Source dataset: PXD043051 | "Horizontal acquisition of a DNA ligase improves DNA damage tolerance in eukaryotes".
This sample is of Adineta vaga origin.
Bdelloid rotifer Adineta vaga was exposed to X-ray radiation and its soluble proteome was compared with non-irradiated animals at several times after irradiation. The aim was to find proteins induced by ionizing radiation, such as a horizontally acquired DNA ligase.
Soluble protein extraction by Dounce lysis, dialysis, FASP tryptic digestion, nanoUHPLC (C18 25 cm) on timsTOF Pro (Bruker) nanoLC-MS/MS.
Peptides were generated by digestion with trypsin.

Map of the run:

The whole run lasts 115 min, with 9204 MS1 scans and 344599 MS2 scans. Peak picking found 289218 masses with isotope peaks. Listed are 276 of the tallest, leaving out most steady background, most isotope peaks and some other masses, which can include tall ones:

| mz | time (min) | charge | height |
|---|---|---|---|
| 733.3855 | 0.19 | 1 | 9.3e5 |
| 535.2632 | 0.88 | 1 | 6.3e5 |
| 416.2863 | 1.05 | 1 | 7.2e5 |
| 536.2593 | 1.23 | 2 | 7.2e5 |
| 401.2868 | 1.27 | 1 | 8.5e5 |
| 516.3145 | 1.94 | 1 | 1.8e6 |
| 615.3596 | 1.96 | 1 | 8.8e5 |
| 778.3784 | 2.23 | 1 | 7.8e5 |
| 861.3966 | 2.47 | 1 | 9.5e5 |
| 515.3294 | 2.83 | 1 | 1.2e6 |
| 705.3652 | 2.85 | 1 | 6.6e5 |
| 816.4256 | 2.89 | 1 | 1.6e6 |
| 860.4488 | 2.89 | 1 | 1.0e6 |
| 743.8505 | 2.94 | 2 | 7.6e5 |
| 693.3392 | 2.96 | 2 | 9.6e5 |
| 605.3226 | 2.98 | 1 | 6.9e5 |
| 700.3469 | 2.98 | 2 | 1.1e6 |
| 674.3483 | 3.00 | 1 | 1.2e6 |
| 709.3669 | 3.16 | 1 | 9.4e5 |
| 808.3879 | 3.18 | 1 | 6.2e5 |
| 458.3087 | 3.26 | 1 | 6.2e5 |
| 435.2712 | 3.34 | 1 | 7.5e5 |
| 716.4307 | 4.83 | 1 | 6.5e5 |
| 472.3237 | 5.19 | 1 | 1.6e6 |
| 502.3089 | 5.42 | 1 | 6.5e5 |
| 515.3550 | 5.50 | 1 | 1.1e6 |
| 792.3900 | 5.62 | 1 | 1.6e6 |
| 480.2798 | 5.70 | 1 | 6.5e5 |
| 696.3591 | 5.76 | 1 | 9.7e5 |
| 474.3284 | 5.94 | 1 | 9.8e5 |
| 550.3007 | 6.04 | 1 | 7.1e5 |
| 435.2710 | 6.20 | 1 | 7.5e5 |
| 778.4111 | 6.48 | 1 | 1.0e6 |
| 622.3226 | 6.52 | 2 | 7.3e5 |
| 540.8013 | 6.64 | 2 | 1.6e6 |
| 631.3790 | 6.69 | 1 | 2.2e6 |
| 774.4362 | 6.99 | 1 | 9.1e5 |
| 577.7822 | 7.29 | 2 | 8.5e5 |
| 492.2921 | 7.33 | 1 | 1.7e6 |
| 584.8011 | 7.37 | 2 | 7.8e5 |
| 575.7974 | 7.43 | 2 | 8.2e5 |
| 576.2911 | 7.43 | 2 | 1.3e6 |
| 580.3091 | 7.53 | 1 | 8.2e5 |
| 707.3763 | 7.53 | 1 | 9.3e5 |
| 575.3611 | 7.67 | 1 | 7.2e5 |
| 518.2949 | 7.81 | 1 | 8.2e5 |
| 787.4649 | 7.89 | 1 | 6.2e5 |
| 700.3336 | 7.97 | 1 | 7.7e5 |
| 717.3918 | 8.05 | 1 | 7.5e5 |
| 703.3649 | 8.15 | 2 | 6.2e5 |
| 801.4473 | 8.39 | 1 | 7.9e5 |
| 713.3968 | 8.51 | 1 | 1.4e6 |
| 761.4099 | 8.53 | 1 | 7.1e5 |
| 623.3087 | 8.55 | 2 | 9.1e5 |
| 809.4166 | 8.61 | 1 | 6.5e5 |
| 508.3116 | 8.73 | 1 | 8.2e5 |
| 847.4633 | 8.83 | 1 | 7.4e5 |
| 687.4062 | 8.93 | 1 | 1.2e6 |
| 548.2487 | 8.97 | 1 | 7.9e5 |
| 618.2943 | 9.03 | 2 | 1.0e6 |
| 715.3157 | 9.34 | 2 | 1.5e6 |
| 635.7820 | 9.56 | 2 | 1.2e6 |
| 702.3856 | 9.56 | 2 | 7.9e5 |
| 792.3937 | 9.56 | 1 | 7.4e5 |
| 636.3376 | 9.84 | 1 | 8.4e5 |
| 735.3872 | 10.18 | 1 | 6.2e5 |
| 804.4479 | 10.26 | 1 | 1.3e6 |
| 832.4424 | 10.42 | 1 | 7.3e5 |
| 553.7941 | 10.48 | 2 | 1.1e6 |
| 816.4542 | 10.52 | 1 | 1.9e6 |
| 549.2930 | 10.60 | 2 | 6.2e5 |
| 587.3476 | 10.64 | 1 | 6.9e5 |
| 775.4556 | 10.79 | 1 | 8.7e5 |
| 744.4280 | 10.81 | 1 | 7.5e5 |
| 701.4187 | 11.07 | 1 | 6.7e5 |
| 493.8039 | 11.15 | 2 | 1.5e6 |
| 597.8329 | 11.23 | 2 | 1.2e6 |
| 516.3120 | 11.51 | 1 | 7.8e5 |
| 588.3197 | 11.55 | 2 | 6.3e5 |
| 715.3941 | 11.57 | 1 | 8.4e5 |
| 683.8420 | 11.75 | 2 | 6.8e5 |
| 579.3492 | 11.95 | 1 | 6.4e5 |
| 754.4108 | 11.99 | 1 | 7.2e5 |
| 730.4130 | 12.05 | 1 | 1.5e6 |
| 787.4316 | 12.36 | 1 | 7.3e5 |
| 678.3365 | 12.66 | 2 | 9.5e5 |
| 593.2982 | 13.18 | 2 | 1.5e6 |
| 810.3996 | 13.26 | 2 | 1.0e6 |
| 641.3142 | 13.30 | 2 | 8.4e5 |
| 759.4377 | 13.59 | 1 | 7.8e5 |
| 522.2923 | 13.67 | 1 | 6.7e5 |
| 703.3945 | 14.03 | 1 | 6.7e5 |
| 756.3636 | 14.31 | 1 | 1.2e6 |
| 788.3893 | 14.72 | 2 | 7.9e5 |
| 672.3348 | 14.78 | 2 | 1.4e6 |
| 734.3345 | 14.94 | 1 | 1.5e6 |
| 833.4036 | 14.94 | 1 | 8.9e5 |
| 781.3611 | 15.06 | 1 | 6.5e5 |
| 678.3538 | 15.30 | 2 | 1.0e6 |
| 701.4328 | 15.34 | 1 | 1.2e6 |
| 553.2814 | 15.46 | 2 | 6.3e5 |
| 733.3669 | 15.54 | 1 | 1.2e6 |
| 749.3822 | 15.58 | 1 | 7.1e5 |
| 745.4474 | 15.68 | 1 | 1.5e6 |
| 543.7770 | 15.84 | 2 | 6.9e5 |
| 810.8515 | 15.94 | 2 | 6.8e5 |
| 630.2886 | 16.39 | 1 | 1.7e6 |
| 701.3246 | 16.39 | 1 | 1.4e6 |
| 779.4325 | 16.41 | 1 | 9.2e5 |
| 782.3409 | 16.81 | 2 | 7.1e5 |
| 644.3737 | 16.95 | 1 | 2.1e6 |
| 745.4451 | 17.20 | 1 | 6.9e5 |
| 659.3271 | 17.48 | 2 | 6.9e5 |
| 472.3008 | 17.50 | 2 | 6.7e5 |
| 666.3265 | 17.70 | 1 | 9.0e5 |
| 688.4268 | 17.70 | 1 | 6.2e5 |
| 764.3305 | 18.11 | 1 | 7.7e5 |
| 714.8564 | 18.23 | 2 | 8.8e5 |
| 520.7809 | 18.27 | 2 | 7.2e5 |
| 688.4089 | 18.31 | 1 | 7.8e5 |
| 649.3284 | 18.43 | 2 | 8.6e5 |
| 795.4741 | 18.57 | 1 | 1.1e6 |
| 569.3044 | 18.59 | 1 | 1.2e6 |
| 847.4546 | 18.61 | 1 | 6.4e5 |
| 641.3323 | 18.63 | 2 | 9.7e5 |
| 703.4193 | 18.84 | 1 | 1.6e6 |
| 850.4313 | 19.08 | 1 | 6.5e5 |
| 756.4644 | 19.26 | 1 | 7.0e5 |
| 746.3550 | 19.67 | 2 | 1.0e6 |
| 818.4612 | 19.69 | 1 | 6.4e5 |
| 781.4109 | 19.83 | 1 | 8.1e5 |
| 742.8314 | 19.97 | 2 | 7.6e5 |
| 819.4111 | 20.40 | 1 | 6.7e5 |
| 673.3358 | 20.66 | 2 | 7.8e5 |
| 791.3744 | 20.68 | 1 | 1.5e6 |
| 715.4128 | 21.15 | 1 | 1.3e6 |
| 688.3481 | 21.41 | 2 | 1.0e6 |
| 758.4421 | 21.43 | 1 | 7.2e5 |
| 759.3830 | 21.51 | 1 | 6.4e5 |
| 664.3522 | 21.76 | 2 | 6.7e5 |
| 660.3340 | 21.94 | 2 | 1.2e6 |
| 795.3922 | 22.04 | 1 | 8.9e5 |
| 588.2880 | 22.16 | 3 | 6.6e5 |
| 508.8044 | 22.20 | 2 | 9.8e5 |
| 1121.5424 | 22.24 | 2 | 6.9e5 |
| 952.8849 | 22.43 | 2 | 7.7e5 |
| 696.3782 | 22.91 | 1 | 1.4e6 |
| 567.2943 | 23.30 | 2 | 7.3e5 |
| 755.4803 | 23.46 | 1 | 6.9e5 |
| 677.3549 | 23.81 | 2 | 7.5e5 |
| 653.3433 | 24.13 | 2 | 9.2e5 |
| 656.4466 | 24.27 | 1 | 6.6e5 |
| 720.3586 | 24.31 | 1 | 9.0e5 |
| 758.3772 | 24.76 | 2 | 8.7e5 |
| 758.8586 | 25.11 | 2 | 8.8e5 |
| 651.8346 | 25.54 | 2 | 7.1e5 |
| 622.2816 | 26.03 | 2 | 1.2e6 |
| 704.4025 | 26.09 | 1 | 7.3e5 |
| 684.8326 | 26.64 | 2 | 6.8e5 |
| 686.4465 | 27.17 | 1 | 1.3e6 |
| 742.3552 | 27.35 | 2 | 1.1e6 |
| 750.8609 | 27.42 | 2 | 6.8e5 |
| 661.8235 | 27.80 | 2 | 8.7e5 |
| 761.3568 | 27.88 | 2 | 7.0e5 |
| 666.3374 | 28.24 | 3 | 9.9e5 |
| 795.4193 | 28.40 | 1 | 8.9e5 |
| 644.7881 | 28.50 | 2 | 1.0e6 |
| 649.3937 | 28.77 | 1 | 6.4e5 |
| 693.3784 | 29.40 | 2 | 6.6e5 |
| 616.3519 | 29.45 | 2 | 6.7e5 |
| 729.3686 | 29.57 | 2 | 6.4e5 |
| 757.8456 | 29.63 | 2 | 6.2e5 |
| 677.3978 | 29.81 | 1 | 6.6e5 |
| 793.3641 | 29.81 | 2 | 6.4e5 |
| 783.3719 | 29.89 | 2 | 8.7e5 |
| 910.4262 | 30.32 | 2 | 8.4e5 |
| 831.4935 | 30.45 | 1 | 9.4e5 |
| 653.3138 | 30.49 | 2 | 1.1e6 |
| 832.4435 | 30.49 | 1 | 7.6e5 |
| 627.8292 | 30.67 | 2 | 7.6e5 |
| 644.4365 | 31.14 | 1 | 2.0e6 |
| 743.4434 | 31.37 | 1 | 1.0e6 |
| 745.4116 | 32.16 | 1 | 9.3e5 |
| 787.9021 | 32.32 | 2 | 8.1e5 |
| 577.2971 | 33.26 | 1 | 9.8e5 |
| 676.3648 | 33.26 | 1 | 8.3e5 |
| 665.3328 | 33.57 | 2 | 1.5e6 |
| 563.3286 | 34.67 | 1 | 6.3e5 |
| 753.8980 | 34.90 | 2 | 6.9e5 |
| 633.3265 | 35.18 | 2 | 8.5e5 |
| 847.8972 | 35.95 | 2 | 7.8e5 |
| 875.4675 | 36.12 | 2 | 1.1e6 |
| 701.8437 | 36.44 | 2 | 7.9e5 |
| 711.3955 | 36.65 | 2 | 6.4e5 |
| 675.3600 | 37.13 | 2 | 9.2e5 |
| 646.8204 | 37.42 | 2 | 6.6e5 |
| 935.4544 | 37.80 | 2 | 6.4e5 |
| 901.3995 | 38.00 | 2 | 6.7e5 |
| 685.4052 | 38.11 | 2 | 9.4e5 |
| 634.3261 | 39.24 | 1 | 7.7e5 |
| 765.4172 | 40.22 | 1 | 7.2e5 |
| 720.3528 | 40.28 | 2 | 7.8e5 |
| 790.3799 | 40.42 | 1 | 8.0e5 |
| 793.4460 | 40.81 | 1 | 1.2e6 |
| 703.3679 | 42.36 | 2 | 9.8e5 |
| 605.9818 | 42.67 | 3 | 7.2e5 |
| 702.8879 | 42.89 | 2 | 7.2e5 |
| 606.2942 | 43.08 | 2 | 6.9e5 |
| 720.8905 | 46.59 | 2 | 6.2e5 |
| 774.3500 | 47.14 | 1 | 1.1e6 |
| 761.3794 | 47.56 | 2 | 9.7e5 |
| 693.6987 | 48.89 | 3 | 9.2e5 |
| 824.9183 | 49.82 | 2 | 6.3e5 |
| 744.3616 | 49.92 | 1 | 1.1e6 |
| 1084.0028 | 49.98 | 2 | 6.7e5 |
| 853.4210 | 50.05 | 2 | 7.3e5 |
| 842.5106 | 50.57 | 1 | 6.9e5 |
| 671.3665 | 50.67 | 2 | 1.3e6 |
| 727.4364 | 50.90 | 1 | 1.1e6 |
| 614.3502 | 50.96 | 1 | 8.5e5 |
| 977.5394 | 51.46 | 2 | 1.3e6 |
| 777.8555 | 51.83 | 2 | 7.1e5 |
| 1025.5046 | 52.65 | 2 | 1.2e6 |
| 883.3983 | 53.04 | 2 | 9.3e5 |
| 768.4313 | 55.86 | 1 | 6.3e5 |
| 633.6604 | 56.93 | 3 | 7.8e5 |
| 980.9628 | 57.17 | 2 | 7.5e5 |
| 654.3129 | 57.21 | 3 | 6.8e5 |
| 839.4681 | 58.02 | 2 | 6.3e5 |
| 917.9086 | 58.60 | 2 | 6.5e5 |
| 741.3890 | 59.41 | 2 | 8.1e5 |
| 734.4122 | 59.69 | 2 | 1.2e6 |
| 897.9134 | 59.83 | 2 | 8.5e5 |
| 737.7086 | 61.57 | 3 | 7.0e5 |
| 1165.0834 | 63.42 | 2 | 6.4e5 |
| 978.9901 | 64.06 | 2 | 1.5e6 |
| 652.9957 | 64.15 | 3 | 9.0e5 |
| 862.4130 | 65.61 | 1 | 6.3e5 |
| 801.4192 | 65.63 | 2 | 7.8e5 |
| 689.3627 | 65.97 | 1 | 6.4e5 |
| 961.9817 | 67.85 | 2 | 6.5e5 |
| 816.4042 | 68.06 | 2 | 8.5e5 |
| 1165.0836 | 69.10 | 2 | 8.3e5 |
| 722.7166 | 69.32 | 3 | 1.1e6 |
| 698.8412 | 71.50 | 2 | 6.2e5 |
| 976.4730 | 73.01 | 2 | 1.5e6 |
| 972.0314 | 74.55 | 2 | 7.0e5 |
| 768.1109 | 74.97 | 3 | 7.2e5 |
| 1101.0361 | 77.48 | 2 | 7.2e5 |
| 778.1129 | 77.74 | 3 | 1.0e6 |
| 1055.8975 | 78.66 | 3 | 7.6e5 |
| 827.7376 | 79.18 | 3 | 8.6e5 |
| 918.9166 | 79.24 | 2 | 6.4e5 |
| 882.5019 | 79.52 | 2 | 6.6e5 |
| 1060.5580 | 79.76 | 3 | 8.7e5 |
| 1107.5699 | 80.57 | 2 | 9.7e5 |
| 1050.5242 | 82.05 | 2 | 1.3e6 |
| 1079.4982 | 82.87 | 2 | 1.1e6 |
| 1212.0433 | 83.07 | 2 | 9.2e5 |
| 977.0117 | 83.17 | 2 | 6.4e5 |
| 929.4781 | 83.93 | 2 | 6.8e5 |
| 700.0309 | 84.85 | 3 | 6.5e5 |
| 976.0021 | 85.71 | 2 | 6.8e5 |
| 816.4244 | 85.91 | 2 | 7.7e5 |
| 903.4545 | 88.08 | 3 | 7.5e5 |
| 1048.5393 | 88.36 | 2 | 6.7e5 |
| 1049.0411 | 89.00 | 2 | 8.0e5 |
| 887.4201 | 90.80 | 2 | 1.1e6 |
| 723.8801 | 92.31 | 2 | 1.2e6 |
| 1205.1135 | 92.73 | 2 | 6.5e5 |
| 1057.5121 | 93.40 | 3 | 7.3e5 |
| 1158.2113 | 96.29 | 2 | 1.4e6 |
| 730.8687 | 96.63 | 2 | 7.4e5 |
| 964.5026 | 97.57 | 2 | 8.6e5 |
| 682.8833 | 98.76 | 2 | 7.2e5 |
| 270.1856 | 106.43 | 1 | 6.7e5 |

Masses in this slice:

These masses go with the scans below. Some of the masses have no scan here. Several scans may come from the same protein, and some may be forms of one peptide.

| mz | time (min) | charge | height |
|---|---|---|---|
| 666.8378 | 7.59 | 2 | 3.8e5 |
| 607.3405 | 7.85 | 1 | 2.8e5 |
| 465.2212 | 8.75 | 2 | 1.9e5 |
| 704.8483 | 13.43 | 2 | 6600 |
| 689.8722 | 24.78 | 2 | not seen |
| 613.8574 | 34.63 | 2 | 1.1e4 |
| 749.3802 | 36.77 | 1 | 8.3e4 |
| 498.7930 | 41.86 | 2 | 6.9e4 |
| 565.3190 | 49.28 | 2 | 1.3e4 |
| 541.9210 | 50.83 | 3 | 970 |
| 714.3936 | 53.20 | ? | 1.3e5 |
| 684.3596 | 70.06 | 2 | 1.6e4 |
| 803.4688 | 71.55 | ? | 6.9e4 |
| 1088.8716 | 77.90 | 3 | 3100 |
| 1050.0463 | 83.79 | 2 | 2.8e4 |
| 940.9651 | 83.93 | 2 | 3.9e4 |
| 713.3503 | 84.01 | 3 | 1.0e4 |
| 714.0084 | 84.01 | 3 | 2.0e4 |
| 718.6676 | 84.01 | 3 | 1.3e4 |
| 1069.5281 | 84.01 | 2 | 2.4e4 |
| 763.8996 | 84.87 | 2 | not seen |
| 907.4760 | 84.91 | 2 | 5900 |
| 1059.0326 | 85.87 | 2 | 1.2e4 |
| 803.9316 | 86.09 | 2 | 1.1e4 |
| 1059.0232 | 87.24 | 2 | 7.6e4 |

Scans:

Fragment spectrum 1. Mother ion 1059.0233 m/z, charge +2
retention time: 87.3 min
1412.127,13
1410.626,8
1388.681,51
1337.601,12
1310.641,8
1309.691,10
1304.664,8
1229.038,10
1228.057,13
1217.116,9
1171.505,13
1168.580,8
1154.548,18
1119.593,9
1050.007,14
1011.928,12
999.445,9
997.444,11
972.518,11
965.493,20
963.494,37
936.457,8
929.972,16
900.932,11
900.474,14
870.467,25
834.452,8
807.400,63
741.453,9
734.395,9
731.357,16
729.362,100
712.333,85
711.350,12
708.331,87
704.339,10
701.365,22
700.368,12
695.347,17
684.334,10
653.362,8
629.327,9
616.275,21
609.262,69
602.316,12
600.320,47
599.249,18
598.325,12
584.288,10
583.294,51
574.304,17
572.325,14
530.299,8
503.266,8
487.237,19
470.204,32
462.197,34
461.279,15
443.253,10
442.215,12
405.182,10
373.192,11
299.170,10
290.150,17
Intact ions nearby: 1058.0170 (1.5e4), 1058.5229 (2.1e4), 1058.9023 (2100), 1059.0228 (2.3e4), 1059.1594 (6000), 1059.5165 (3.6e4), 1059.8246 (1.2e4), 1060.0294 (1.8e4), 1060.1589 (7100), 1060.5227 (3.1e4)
Putative peptide: GMALNLEPDNVGVVVFGN(+0.98)DR
Confidence in the match: almost certain, 98%
Protein: ATP synthase subunit alpha, mitochondrial (BJG266_LOCUS9839, A0A813YTP9, Adineta steineri)
Assignments:
290.150,y2+
462.197,y4+
609.262,y5+
708.331,y6+
807.400,y7+
963.494,y9+
1388.681,y13+
373.192,b4+
487.237,b5+
600.320,b6+
729.362,b7+
1154.548,b11+
1310.641,b13+
470.204,b5-NH3+
583.294,b6-NH3+
711.350,b7-H2O+
712.333,b7-NH3+
572.325,a6+
701.365,a7+
1050.007,precursor-H2O++
299.170,int(ALN)

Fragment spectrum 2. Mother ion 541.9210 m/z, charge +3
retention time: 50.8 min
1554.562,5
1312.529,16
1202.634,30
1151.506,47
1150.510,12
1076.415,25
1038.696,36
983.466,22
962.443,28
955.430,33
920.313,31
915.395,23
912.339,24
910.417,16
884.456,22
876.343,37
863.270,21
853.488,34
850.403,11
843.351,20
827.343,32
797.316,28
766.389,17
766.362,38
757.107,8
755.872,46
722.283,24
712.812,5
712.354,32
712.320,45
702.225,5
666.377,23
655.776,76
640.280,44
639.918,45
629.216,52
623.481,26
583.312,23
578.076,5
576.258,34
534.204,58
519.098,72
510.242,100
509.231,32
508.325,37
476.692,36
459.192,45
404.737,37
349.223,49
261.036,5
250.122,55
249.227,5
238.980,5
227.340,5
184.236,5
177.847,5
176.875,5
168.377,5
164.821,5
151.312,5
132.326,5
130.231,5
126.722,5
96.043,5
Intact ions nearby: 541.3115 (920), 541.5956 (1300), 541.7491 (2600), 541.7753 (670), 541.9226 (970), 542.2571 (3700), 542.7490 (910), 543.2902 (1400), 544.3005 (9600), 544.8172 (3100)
Putative peptide: unassigned

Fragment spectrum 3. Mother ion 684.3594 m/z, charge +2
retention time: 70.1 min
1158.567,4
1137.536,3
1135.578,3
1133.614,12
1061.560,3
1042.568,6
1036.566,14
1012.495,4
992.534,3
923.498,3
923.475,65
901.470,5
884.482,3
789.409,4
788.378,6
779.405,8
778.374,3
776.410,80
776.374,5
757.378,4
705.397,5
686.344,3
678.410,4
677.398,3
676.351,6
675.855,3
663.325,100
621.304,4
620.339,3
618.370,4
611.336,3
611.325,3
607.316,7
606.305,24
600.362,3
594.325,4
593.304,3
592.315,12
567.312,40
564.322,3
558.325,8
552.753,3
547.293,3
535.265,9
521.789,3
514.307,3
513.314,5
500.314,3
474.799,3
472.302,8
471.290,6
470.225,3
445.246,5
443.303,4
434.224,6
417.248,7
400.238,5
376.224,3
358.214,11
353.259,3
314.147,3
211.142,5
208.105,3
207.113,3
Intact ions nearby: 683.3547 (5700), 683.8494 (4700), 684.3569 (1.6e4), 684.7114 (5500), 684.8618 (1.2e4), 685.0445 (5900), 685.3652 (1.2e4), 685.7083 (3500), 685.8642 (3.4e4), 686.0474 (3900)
Putative peptide: FSPIFLGATAGMR
Confidence in the match: almost certain, 99%
Protein: ATP synthase subunit alpha, mitochondrial (BJG266_LOCUS9839, A0A813YTP9, Adineta steineri)
Assignments:
434.224,y4+
535.265,y5+
606.305,y6+
663.325,y7+
776.410,y8+
923.475,y9+
1036.566,y10+
1133.614,y11+
567.312,y11++
445.246,b4+
592.315,b5+
705.397,b6+
314.147,b3-H2O+
207.113,a2+
417.248,a4+
564.322,a5+
675.855,precursor-NH3++
358.214,int(PIF)

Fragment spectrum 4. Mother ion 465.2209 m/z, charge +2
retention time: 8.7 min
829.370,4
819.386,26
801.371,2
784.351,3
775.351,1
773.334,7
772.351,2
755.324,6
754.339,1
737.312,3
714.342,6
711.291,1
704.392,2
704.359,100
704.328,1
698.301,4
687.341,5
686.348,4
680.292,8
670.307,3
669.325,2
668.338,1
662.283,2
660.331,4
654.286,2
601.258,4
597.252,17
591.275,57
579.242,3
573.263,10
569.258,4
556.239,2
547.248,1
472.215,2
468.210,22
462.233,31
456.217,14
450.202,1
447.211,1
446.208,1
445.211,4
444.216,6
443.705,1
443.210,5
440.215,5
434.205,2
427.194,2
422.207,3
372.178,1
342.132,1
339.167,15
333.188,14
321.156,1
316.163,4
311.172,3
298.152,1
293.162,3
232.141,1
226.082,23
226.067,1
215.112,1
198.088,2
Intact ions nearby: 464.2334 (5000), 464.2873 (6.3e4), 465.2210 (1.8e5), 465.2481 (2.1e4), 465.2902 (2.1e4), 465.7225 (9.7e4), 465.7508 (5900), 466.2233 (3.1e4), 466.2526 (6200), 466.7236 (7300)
Putative peptide: QD(-18.01)LEETGR
Confidence in the match: highly likely, 85%
Runners-up: something unlisted, less likely, 15%
Protein: ATP synthase subunit alpha, mitochondrial (BJG266_LOCUS9839, A0A813YTP9, Adineta steineri)
Assignments:
232.141,y2+
333.188,y3+
462.233,y4+
591.275,y5+
704.359,y6+
801.371,y7+
226.082,b2+
339.167,b3+
468.210,b4+
597.252,b5+
698.301,b6+
755.324,b7+
215.112,y2-NH3+
316.163,y3-NH3+
444.216,y4-H2O+
445.211,y4-NH3+
573.263,y5-H2O+
686.348,y6-H2O+
687.341,y6-NH3+
784.351,y7-NH3+
321.156,b3-H2O+
450.202,b4-H2O+
579.242,b5-H2O+
680.292,b6-H2O+
737.312,b7-H2O+
198.088,a2+
311.172,a3+
440.215,a4+
569.258,a5+
670.307,a6+
456.217,precursor-H2O++
372.178,int(LEE)

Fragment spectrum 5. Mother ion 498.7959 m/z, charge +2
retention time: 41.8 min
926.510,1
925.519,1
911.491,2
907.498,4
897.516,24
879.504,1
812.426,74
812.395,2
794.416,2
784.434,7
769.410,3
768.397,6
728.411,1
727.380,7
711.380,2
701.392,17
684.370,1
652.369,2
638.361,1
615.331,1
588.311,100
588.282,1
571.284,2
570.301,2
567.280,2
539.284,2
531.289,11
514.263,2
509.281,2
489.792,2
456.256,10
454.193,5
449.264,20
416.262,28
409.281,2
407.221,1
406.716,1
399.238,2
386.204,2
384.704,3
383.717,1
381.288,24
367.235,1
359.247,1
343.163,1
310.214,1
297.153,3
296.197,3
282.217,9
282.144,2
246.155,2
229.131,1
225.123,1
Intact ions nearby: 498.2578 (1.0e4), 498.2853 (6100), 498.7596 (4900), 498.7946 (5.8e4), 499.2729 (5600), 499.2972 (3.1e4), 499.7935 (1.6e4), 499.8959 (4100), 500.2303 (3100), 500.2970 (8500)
Putative peptide: VLT(-18.01)IGDGIAR
Confidence in the match: highly likely, 90%
Protein: ATP synthase subunit alpha, mitochondrial (BJG266_LOCUS9839, A0A813YTP9, Adineta steineri)
Assignments:
246.155,y2+
416.262,y4+
531.289,y5+
588.311,y6+
701.392,y7+
784.434,y8+
897.516,y9+
449.264,y9++
296.197,b3+
409.281,b4+
229.131,y2-NH3+
399.238,y4-NH3+
514.263,y5-NH3+
570.301,y6-H2O+
571.284,y6-NH3+
684.370,y7-NH3+
383.717,y8-H2O++
879.504,y9-H2O+
381.288,a4+
489.792,precursor-H2O++
310.214,int(LT(-18.01)I)
343.163,int(IGDG)
367.235,int(LT(-18.01)IG)

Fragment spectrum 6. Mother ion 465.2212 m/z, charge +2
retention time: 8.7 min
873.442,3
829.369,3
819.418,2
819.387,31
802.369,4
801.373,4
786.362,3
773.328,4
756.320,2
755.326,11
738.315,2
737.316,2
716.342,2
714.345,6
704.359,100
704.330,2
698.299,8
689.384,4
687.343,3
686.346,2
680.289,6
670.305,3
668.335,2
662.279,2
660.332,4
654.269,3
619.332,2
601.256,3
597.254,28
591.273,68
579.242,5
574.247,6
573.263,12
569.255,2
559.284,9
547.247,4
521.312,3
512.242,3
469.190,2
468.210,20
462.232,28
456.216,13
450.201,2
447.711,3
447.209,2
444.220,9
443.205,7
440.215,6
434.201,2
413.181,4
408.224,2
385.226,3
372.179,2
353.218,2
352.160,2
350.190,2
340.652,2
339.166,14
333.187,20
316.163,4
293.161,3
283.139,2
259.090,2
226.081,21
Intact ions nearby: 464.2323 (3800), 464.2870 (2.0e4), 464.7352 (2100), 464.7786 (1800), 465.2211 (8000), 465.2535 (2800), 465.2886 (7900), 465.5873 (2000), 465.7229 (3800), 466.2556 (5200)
The same precursor as scan 4 and at about the same time. Recurring here: that scan's b5+, b6+, b7+, y3+, y4+, y5+, y6+ and y7+.
Putative peptide: QD(-18.01)LEETGR
Confidence in the match: about even, 60%
Runners-up: something unlisted, about even, 40%
Protein: ATP synthase subunit alpha, mitochondrial (BJG266_LOCUS9839, A0A813YTP9, Adineta steineri), if the peptide is right
Assignments:
333.187,y3+
462.232,y4+
591.273,y5+
704.359,y6+
801.373,y7+
226.081,b2+
339.166,b3+
468.210,b4+
597.254,b5+
698.299,b6+
755.326,b7+
316.163,y3-NH3+
444.220,y4-H2O+
573.263,y5-H2O+
574.247,y5-NH3+
686.346,y6-H2O+
450.201,b4-H2O+
579.242,b5-H2O+
680.289,b6-H2O+
737.316,b7-H2O+
440.215,a4+
569.255,a5+
670.305,a6+
456.216,precursor-H2O++
372.179,int(LEE)
469.190,int(D(-18.01)LEE)

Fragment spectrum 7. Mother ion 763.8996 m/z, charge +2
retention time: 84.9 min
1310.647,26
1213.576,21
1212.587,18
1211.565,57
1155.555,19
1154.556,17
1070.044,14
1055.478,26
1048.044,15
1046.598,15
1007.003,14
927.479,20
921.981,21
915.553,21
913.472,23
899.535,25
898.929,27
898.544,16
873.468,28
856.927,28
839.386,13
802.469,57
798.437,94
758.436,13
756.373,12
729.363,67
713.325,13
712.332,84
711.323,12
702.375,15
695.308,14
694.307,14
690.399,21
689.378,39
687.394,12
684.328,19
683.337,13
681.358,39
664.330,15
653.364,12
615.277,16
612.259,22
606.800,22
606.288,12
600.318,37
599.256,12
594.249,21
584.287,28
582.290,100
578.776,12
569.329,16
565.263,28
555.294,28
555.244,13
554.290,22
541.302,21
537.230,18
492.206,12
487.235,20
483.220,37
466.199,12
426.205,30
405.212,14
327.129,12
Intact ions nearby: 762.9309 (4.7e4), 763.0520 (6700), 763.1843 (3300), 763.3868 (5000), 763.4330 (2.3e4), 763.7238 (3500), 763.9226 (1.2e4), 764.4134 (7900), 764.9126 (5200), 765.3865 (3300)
Against scan 1, the neutral mass is about 590.25 Da lighter. Recurring here: that scan's b5+, b6+, b7+, b11+ and b13+. Moved by the same mass: scan 1's y13+ to 798.437 (y8+ here).
Putative peptide: GMALNLEPDNVGVVV
Confidence in the match: almost certain, 99%
Protein: ATP synthase subunit alpha, mitochondrial (BJG266_LOCUS9839, A0A813YTP9, Adineta steineri)
Assignments:
798.437,y8+
927.479,y9+
487.235,b5+
600.318,b6+
729.363,b7+
1055.478,b10+
1154.556,b11+
1211.565,b12+
1310.647,b13+
569.329,y6-NH3+
712.332,b7-NH3+
327.129,int(PDN)
483.220,int(PDNVG)
582.290,int(PDNVGV)
1155.555,b11+ isotope

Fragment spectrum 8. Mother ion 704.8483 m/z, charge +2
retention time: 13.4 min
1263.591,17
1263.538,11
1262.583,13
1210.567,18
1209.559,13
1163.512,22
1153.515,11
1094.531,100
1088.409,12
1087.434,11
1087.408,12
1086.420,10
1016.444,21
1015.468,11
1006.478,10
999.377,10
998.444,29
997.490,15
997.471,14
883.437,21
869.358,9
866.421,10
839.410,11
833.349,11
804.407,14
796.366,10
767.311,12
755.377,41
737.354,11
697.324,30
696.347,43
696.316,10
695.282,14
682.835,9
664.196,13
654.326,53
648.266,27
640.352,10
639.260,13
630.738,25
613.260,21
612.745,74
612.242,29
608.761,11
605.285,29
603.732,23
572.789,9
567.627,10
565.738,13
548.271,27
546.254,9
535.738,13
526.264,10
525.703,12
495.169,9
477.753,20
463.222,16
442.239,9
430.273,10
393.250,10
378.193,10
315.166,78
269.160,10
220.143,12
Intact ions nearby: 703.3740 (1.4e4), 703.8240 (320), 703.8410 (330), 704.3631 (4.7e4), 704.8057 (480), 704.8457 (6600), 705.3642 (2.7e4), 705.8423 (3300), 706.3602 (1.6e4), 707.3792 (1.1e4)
Putative peptide: KADPNQTC(+57.02)TFVK
Confidence in the match: almost certain, 99%
Protein: Ankyrin repeat protein (XAT740_LOCUS55108, A0A816ERX3, Adineta ricciae)
Assignments:
393.250,y3+
883.437,y7+
997.471,y8+
1094.531,y9+
1209.559,y10+
605.285,y10++
315.166,b3+
526.264,b5+
654.326,b6+
755.377,b7+
378.193,b7++
1016.444,b9+
1163.512,b10+
1262.583,b11+
866.421,y7-NH3+
1263.591,y11-NH3+
737.354,b7-H2O+
998.444,b9-H2O+
696.347,precursor-NH3++
1210.567,y10+ isotope

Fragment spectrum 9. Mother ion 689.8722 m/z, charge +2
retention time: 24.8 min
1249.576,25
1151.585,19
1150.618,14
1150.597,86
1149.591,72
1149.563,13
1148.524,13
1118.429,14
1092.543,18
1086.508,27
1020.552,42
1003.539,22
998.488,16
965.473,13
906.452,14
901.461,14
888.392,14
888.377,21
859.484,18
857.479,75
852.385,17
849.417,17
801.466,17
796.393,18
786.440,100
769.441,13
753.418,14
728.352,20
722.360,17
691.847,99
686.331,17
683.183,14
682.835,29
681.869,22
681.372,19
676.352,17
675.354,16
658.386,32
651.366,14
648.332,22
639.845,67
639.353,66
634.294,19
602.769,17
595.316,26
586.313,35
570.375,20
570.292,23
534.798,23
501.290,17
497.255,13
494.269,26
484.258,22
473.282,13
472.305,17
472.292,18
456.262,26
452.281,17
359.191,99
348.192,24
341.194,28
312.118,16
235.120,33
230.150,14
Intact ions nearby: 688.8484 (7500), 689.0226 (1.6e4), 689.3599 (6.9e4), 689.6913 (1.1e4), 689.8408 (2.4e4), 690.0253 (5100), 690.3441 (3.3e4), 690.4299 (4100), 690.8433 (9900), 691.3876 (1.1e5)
Putative peptide: TKEYAQQIELR
Confidence in the match: almost certain, 99%
Protein: Uncharacterized protein (EDS130_LOCUS17898, A0A814LA63, Adineta ricciae)
Assignments:
658.386,y5+
786.440,y6+
857.479,y7+
1020.552,y8+
1149.591,y9+
639.353,y10++
230.150,b2+
359.191,b3+
849.417,b7+
1003.539,y8-NH3+
1150.597,y9+ isotope

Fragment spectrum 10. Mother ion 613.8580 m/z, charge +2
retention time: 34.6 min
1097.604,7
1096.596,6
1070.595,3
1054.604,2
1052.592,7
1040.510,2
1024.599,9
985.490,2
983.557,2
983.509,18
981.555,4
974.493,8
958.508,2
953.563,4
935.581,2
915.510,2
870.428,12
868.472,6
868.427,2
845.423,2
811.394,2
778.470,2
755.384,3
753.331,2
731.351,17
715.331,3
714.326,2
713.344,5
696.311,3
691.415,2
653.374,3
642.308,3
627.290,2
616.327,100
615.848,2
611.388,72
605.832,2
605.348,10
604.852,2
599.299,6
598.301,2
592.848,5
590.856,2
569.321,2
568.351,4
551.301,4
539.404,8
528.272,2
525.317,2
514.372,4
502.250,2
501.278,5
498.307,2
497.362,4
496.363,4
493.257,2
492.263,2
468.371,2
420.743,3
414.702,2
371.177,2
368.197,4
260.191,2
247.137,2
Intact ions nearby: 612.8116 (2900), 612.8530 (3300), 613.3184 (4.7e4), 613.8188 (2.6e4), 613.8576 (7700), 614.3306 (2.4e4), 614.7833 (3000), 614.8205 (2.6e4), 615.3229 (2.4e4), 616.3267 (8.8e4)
Putative peptide: ILIRDPC(+57.02)LAR
Confidence in the match: highly likely, 90%
Protein: a variant or close relative of ATP synthase subunit alpha, mitochondrial (BJG266_LOCUS9839, A0A813YTP9, Adineta steineri)
Assignments:
616.327,y5+
731.351,y6+
496.363,b4+
611.388,b5+
868.472,b7+
981.555,b8+
1052.592,b9+
502.250,y4-NH3+
599.299,y5-NH3+
713.344,y6-H2O+
714.326,y6-NH3+
870.428,y7-NH3+
983.509,y8-NH3+
492.263,y8-NH3++
1096.596,y9-NH3+
691.415,b6-NH3+
953.563,a8+
1024.599,a9+
604.852,precursor-H2O++
605.348,precursor-NH3++
371.177,int(PC(+57.02)L)
498.307,int(LIRD)
1097.604,y9-NH3+ isotope

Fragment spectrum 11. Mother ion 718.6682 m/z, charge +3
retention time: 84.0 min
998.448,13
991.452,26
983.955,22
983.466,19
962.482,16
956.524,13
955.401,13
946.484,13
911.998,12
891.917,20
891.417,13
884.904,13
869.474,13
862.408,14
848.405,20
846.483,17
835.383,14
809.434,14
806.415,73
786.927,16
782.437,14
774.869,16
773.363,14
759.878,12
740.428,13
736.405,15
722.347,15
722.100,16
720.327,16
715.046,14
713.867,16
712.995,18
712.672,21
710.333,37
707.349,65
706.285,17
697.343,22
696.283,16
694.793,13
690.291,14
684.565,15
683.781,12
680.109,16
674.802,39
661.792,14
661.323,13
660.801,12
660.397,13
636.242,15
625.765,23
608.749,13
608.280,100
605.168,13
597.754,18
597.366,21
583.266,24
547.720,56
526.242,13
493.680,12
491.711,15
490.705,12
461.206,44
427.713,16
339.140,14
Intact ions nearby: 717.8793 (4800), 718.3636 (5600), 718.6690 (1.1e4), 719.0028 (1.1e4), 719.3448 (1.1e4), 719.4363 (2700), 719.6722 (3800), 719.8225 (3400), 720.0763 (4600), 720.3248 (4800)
Putative peptide: GMALNLEPDNVGVVVFGNDR and a calcium ion in place of two protons (+37.947 Da), position not fixed by the fragments
Confidence in the match: about even, 40%
Runners-up: something unlisted, about even, 60%
Protein: ATP synthase subunit alpha, mitochondrial (BJG266_LOCUS9839, A0A813YTP9, Adineta steineri), if the peptide is right
Assignments:
461.206,y4+
608.280,y5+
707.349,y6+
806.415,y7+
891.417,y16++
983.466,y18++
712.672,precursor-H2O+++
712.995,precursor-NH3+++
891.917,y16++ isotope

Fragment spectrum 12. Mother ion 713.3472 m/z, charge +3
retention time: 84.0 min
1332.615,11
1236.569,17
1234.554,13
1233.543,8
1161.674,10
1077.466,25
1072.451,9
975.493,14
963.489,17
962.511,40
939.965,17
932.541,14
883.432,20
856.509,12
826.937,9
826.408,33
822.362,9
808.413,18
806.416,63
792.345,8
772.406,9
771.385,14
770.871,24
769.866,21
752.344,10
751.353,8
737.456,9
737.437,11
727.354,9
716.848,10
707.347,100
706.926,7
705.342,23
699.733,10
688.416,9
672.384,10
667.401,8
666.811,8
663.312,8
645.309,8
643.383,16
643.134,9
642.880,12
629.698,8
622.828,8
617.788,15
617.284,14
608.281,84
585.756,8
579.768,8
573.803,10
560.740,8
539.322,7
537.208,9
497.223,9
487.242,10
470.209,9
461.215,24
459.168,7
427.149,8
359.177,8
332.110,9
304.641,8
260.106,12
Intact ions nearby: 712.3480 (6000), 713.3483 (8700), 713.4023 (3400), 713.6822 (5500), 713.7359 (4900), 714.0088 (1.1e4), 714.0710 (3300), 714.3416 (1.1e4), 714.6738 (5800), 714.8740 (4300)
Putative peptide: GMALNLEPDNVGVVVFGNDR with a sodium ion in place of a proton (+21.982 Da); the site is not settled
Confidence in the match: highly likely, 90%
Protein: ATP synthase subunit alpha, mitochondrial (BJG266_LOCUS9839, A0A813YTP9, Adineta steineri)
Assignments:
461.215,y4+
608.281,y5+
304.641,y5++
707.347,y6+
806.416,y7+
962.511,y9+
705.342,y13++
769.866,y14++
883.432,y16++
939.965,y17++
975.493,y18++
260.106,b3+
487.242,b5+
826.408,b8+
1077.466,b10+
1233.543,b12+
1332.615,b13+
470.209,b5-NH3+
808.413,b8-H2O+

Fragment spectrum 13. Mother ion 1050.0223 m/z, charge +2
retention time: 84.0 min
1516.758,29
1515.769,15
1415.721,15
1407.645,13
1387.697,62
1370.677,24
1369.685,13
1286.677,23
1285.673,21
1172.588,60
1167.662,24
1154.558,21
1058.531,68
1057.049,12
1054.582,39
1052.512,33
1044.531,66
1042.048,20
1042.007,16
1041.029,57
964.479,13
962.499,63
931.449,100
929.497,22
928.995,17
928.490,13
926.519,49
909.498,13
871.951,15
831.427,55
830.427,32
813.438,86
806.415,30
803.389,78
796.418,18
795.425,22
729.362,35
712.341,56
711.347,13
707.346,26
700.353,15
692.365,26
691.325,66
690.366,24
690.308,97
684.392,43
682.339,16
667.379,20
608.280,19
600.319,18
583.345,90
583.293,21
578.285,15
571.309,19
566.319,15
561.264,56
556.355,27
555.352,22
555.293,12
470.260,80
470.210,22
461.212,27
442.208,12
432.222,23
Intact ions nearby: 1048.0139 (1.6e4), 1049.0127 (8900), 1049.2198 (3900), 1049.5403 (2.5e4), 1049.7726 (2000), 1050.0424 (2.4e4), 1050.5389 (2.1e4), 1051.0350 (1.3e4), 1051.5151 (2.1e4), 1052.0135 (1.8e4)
Putative peptide: no peptide assigned

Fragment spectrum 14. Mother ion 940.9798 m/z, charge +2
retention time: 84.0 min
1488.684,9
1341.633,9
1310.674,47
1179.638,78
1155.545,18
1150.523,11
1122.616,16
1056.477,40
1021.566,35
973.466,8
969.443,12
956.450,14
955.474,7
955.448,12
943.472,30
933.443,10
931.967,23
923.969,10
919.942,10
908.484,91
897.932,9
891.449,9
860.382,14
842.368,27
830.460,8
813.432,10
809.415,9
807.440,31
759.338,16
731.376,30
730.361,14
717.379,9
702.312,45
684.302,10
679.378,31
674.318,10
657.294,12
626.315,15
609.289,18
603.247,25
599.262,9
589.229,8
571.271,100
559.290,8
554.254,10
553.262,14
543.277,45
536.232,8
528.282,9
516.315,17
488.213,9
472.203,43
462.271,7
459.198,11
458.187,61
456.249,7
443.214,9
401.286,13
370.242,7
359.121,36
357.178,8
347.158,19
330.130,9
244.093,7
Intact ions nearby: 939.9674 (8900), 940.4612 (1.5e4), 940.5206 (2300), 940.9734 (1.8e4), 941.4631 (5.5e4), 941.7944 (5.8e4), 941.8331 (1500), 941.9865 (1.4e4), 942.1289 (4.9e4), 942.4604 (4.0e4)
Putative peptide: VDDQLMGTITQYDILR
Confidence in the match: almost certain, 99%
Protein: 5'-nucleotidase (EDS130_LOCUS906, A0A815I6A7, Adineta ricciae)
Assignments:
401.286,y3+
516.315,y4+
679.378,y5+
807.440,y6+
908.484,y7+
1021.566,y8+
1122.616,y9+
1179.638,y10+
1310.674,y11+
891.449,y15++
330.130,b3+
458.187,b4+
571.271,b5+
702.312,b6+
759.338,b7+
860.382,b8+
973.466,b9+
553.262,b5-H2O+
684.302,b6-H2O+
842.368,b8-H2O+
955.448,b9-H2O+
956.450,b9-NH3+
543.277,a5+
674.318,a6+
931.967,precursor-H2O++
244.093,int(DQ)
357.178,int(DQL)
359.121,int(DDQ)
472.203,int(DDQL)

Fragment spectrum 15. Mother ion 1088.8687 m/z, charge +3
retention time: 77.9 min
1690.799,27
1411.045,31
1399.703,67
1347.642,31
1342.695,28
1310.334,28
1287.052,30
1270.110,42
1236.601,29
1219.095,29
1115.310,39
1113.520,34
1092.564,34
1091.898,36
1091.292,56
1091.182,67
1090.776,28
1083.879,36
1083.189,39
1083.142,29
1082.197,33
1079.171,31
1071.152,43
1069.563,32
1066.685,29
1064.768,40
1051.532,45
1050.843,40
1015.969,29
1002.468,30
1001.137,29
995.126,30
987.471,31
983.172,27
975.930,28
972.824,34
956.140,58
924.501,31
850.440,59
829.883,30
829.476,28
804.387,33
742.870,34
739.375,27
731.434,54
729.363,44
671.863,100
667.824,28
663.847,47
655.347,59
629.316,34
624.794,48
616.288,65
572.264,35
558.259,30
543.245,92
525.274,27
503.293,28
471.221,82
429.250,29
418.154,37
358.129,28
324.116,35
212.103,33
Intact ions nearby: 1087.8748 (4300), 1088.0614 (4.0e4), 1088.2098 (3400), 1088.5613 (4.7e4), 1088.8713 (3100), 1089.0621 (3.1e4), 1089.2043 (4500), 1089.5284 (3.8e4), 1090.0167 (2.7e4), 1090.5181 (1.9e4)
Putative peptide: NDQLSGITPLHFAC(+57.02)GIGPEHLVDETTDTVK
Confidence in the match: about even, 50%
Runners-up: NDQLSFFKPVNGVSDLC(+57.02)ESKRHNVMSVR via the M+1 peak, less likely, 10%; something unlisted, about even, 40%
The fragments do not clearly separate these candidates.
Protein: a variant or close relative of Ankyrin repeat protein (XAT740_LOCUS55108, A0A816ERX3, Adineta ricciae), if the peptide is right
Assignments (first sequence):
629.316,y11++
1113.520,y20++
1050.843,y29+++
358.129,b3+
471.221,b4+
558.259,b5+
1236.601,b23++
1083.189,precursor-NH3+++

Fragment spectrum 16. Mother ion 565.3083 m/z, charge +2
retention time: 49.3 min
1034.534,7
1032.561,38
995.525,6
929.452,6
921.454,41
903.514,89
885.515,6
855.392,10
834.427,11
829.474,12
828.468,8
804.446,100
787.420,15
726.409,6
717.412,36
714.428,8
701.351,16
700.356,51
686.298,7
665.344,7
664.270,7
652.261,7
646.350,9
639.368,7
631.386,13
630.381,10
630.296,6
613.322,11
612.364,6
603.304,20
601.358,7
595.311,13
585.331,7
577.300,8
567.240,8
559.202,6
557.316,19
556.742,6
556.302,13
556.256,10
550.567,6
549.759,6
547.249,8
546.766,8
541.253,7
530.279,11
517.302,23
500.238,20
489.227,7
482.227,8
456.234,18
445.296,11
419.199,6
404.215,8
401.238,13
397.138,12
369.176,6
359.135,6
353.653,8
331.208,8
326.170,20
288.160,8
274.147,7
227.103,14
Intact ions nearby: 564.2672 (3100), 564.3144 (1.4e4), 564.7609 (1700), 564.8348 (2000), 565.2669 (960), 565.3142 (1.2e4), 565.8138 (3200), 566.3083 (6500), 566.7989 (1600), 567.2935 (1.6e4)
Putative peptide: PEVSSILEQK
Confidence in the match: almost certain, 99%
Protein: ATP synthase subunit alpha, mitochondrial (BJG266_LOCUS9839, A0A813YTP9, Adineta steineri)
Assignments:
404.215,y3+
517.302,y4+
630.381,y5+
717.412,y6+
804.446,y7+
903.514,y8+
1032.561,y9+
227.103,b2+
326.170,b3+
500.238,b5+
613.322,b6+
726.409,b7+
612.364,y5-H2O+
787.420,y7-NH3+
885.515,y8-H2O+
482.227,b5-H2O+
595.311,b6-H2O+
556.302,precursor-H2O++
401.238,int(SSIL)

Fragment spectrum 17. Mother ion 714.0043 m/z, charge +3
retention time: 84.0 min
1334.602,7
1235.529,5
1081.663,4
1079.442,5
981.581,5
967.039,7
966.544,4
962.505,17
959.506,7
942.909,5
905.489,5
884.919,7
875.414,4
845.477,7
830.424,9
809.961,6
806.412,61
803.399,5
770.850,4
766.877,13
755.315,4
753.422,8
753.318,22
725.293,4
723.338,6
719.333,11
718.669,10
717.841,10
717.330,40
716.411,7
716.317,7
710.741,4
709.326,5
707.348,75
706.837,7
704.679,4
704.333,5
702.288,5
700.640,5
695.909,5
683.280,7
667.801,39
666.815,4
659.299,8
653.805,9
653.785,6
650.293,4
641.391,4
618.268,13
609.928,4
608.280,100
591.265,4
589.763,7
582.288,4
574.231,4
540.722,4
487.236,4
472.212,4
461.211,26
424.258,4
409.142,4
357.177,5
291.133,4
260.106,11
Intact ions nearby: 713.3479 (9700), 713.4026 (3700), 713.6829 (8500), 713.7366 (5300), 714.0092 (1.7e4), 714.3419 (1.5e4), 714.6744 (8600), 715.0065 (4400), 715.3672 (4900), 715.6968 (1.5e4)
Compared with scan 12, this peptide measures about 1.97 Da heavier. Recurring here: scan 12's b3+, b5+, y4+, y5+, y6+, y7+ and y9+. Shifted by that mass, divided by the ion's charge: that scan's b10+ to 1079.442, b12+ to 1235.529, b13+ to 1334.602, y14++ to 770.850.
Putative peptide: GMALNLEPDNVGVVVFGNDR plus an aluminium ion in place of three protons (+23.958 Da), site not determined
Confidence in the match: highly likely, 90%
Protein: ATP synthase subunit alpha, mitochondrial (BJG266_LOCUS9839, A0A813YTP9, Adineta steineri)
Assignments:
461.211,y4+
608.280,y5+
707.348,y6+
806.412,y7+
905.489,y8+
962.505,y9+
770.850,y14++
260.106,b3+
487.236,b5+
753.318,b7+
1079.442,b10+
1235.529,b12+
1334.602,b13+
875.414,y16-H2O++
582.288,int(PDNVGV)

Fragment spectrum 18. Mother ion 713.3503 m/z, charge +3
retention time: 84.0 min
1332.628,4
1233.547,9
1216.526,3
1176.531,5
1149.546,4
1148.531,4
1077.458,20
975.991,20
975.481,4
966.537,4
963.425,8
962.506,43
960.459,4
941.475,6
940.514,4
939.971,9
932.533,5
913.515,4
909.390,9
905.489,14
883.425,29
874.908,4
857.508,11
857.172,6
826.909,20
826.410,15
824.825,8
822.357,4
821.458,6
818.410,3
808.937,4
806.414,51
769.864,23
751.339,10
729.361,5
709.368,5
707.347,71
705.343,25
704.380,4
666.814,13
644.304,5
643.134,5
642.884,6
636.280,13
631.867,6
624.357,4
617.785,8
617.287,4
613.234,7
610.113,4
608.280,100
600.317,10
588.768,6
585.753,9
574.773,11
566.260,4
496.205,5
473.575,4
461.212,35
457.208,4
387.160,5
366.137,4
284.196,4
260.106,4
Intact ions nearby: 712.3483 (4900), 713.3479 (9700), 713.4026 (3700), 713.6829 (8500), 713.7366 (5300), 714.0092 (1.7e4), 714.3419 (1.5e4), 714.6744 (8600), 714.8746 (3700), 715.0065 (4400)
The same precursor as scan 12 and at about the same time. Recurring here: that scan's y6+, y7+, y9+, y13++, y14++, y16++, y17++ and y18++.
Putative peptide: GMALNLEPDNVGVVVFGNDR, carrying a sodium ion in place of a proton (+21.982 Da) at an undetermined site
Confidence in the match: highly likely, 90%
Protein: ATP synthase subunit alpha, mitochondrial (BJG266_LOCUS9839, A0A813YTP9, Adineta steineri)
Assignments:
461.212,y4+
608.280,y5+
707.347,y6+
806.414,y7+
905.489,y8+
962.506,y9+
705.343,y13++
769.864,y14++
883.425,y16++
939.971,y17++
975.481,y18++
260.106,b3+
600.317,b6+
729.361,b7+
826.410,b8+
963.425,b9+
1077.458,b10+
1176.531,b11+
1233.547,b12+
1332.628,b13+
387.160,y3-NH3+
874.908,y16-NH3++
1216.526,b12-NH3+
1148.531,a11+

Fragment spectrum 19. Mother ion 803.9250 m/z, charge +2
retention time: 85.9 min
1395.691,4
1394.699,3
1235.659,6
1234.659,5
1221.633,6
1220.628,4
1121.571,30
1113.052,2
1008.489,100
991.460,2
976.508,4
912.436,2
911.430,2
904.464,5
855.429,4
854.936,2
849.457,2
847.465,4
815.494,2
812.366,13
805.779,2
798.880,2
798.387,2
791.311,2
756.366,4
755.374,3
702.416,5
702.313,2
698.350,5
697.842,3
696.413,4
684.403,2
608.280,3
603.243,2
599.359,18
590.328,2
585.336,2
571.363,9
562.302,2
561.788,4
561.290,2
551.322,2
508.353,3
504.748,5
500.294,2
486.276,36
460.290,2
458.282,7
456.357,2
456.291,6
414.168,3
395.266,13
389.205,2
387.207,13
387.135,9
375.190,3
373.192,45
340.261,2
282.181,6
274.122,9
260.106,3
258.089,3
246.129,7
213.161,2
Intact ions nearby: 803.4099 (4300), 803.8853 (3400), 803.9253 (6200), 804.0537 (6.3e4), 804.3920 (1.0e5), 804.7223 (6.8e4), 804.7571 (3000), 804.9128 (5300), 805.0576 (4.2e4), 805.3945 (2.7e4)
Putative peptide: IVC(+71.04)VLPVGFNFDGR
Confidence in the match: highly likely, 90%
Protein: 5'-nucleotidase (EDS130_LOCUS906, A0A815I6A7, Adineta ricciae)
Assignments:
608.280,y5+
812.366,y7+
911.430,y8+
1008.489,y9+
504.748,y9++
1121.571,y10+
561.290,y10++
1220.628,y11+
1394.699,y12+
697.842,y12++
213.161,b2+
387.207,b3+
486.276,b4+
599.359,b5+
696.413,b6+
991.460,y9-NH3+
458.282,a4+
571.363,a5+
246.129,int(VC(+71.04)-CO)
274.122,int(VC(+71.04))
373.192,int(VC(+71.04)V)
698.350,y12++ isotope
1221.633,y11+ isotope
1395.691,y12+ isotope

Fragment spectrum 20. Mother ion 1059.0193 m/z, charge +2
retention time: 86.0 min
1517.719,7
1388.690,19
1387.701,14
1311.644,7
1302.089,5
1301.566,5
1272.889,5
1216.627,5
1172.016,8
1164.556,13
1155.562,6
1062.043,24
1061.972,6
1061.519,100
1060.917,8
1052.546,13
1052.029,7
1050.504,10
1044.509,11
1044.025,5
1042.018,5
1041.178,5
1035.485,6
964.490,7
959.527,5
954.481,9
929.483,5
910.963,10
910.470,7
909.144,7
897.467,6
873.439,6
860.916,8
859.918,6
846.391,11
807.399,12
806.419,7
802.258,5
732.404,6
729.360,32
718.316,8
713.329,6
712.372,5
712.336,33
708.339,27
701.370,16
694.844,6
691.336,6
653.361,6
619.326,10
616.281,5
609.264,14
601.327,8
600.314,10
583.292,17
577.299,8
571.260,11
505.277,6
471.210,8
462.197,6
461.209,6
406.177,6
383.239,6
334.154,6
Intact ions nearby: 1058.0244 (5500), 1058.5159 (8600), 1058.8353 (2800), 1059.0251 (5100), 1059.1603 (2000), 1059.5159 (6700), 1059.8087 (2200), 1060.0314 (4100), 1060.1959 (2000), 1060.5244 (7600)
Same precursor as scan 1. Recurring here: that scan's b6+, b7+, y4+, y5+, y6+, y7+ and y13+.
Putative peptide: GMALNLEPDNVGVVVFGN(+0.98)DR
Confidence in the match: more likely than not, 80%
Runners-up: something unlisted, less likely, 20%
Protein: ATP synthase subunit alpha, mitochondrial (BJG266_LOCUS9839, A0A813YTP9, Adineta steineri), if the peptide is right
Assignments:
462.197,y4+
609.264,y5+
708.339,y6+
807.399,y7+
1388.690,y13+
694.844,y13++
1517.719,y14+
929.483,y17++
600.314,b6+
729.360,b7+
583.292,b6-NH3+
712.336,b7-NH3+
701.370,a7+
1050.504,precursor-NH3++

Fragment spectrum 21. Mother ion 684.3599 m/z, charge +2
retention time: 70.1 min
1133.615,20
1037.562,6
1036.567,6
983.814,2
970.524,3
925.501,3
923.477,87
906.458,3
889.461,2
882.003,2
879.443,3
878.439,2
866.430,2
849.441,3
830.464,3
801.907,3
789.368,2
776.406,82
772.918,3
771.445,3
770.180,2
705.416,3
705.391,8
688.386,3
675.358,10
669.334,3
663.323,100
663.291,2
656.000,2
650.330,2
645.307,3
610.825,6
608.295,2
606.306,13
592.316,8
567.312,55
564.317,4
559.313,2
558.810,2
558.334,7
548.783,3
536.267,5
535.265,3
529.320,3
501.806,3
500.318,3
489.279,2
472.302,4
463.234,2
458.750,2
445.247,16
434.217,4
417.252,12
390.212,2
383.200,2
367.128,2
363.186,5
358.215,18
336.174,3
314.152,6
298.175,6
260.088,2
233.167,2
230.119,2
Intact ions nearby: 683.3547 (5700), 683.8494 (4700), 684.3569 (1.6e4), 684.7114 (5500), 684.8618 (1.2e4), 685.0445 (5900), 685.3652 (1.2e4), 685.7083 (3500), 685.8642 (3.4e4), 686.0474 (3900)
The same precursor as scan 3 and at about the same time. Recurring here: that scan's y5+, y6+, y7+, y8+, y9+, y10+, y11+ and y11++.
Putative peptide: FSPIFLGATAGMR
Confidence in the match: almost certain, 99%
Protein: ATP synthase subunit alpha, mitochondrial (BJG266_LOCUS9839, A0A813YTP9, Adineta steineri)
Assignments:
363.186,y3+
434.217,y4+
535.265,y5+
606.306,y6+
663.323,y7+
776.406,y8+
923.477,y9+
1036.567,y10+
1133.615,y11+
567.312,y11++
610.825,y12++
445.247,b4+
592.316,b5+
705.391,b6+
645.307,y7-H2O+
906.458,y9-NH3+
314.152,b3-H2O+
417.252,a4+
564.317,a5+
675.358,precursor-H2O++
298.175,int(SPI)
358.215,int(PIF)
1037.562,y10+ isotope

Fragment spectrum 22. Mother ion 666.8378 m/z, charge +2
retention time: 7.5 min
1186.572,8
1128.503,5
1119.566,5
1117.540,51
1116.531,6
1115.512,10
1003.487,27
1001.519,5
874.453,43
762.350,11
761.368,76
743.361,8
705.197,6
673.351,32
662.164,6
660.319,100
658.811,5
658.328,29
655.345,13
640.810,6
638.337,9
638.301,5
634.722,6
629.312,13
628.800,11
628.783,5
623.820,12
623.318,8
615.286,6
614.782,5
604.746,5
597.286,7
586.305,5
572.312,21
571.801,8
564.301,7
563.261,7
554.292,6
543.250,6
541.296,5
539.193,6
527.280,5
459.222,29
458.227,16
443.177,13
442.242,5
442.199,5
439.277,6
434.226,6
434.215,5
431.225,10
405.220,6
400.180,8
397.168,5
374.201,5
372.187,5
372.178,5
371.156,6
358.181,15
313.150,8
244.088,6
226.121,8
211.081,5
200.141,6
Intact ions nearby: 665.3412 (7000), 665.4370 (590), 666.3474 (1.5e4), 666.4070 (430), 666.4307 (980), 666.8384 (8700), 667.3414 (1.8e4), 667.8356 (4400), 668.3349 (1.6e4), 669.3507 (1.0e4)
Putative peptide: SKNEITPETDAK
Confidence in the match: almost certain, 99%
Protein: a variant or close relative of ATP synthase subunit alpha, mitochondrial (BJG266_LOCUS9839, A0A813YTP9, Adineta steineri)
Assignments:
434.226,y4+
563.261,y5+
660.319,y6+
761.368,y7+
874.453,y8+
1003.487,y9+
1117.540,y10+
623.318,y11++
459.222,b4+
572.312,b5+
673.351,b6+
1115.512,b10+
1186.572,b11+
200.141,y2-H2O+
743.361,y7-H2O+
372.178,y7-H2O++
313.150,b3-NH3+
442.199,b4-NH3+
554.292,b5-H2O+
655.345,b6-H2O+
431.225,a4+
658.328,precursor-NH3++
372.187,int(KNE)
443.177,int(PETD)
458.227,int(NEIT)
623.820,y11++ isotope

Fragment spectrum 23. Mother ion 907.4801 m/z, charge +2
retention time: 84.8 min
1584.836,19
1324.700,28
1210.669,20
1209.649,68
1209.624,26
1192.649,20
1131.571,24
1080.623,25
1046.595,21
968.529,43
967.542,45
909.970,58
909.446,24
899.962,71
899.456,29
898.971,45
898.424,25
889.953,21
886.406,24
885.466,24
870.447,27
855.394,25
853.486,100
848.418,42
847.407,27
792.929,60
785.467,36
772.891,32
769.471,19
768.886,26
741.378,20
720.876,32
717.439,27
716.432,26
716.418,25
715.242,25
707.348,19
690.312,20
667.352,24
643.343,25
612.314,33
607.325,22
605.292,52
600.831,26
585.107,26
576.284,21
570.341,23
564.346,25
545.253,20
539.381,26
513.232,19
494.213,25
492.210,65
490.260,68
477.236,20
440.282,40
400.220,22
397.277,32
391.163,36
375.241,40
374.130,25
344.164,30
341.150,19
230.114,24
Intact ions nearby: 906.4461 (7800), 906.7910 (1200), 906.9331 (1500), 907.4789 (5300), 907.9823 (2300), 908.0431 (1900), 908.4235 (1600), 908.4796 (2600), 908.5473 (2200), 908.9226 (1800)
Putative peptide: TQFDIELNHLLDLSR
Confidence in the match: almost certain, 99%
Protein: Ankyrin repeat protein (XAT740_LOCUS55108, A0A816ERX3, Adineta ricciae)
Assignments:
375.241,y3+
490.260,y4+
716.432,y6+
853.486,y7+
967.542,y8+
1080.623,y9+
1209.649,y10+
1584.836,y13+
792.929,y13++
230.114,b2+
492.210,b4+
605.292,b5+
847.407,b7+
1324.700,b11+
1192.649,y10-NH3+
898.971,precursor-NH3++
391.163,int(QFD)

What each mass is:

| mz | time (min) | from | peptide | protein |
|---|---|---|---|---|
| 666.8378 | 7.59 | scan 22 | SKNEITPETDAK | a variant or close relative of ATP synthase subunit alpha, mitochondrial (A0A813YTP9) |
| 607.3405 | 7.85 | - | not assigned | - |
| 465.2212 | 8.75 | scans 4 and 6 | QD(-18.01)LEETGR | ATP synthase subunit alpha, mitochondrial (A0A813YTP9) |
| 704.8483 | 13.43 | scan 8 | KADPNQTC(+57.02)TFVK | Ankyrin repeat protein (A0A816ERX3) |
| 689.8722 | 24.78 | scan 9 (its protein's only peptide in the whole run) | TKEYAQQIELR | Uncharacterized protein (A0A814LA63) (rests on one peptide) |
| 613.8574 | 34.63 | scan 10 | ILIRDPC(+57.02)LAR | a variant or close relative of ATP synthase subunit alpha, mitochondrial (A0A813YTP9) |
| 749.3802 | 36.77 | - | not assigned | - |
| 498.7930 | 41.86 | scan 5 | VLT(-18.01)IGDGIAR | ATP synthase subunit alpha, mitochondrial (A0A813YTP9) |
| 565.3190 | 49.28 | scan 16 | PEVSSILEQK | ATP synthase subunit alpha, mitochondrial (A0A813YTP9) |
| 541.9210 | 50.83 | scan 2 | not assigned | - |
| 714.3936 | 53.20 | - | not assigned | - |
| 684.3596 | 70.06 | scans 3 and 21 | FSPIFLGATAGMR | ATP synthase subunit alpha, mitochondrial (A0A813YTP9) |
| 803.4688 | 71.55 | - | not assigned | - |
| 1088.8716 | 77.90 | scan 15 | NDQLSGITPLHFAC(+57.02)GIGPEHLVDETTDTVK (only a guess) | a variant or close relative of Ankyrin repeat protein (A0A816ERX3), if the peptide is right |
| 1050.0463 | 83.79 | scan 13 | not assigned | - |
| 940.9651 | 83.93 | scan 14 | VDDQLMGTITQYDILR | 5'-nucleotidase (A0A815I6A7) |
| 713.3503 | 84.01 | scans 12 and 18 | GMALNLEPDNVGVVVFGNDR with a sodium ion in place of a proton (+21.982 Da) (unlocalised) | ATP synthase subunit alpha, mitochondrial (A0A813YTP9) |
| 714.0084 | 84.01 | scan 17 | GMALNLEPDNVGVVVFGNDR, carrying an aluminium ion in place of three protons (+23.958 Da) at an undetermined site | ATP synthase subunit alpha, mitochondrial (A0A813YTP9) |
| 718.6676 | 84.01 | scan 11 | GMALNLEPDNVGVVVFGNDR plus a calcium ion in place of two protons (+37.947 Da), site not determined (only a guess) | ATP synthase subunit alpha, mitochondrial (A0A813YTP9), if the peptide is right |
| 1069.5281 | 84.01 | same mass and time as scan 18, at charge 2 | GMALNLEPDNVGVVVFGNDR with a sodium ion in place of a proton (+21.982 Da); the site is not settled | ATP synthase subunit alpha, mitochondrial (A0A813YTP9) |
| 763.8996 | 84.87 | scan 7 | GMALNLEPDNVGVVV | ATP synthase subunit alpha, mitochondrial (A0A813YTP9) |
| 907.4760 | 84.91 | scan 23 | TQFDIELNHLLDLSR | Ankyrin repeat protein (A0A816ERX3) |
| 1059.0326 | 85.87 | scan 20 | GMALNLEPDNVGVVVFGN(+0.98)DR (uncertain) | ATP synthase subunit alpha, mitochondrial (A0A813YTP9), if the peptide is right |
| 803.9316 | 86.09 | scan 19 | IVC(+71.04)VLPVGFNFDGR | 5'-nucleotidase (A0A815I6A7) |
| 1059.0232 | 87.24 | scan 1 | GMALNLEPDNVGVVVFGN(+0.98)DR | ATP synthase subunit alpha, mitochondrial (A0A813YTP9) |

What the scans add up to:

- Scans 1, 3, 4, 5, 7, 10, 12, 16, 17, 18, 21 and 22: 8 peptides of ATP synthase subunit alpha, mitochondrial (BJG266_LOCUS9839, A0A813YTP9, Adineta steineri) or of its close relatives. Scans 6, 11 and 20 may belong here too.
- Scans 8 and 23: 2 peptides of Ankyrin repeat protein (XAT740_LOCUS55108, A0A816ERX3, Adineta ricciae). These scans cover residues 24-38 and 100-111 of its 624 residues. Scan 15 may belong here too.
- Scans 14 and 19: 2 peptides of 5'-nucleotidase (EDS130_LOCUS906, A0A815I6A7, Adineta ricciae). These scans cover residues 381-394 and 431-446 of its 559 residues.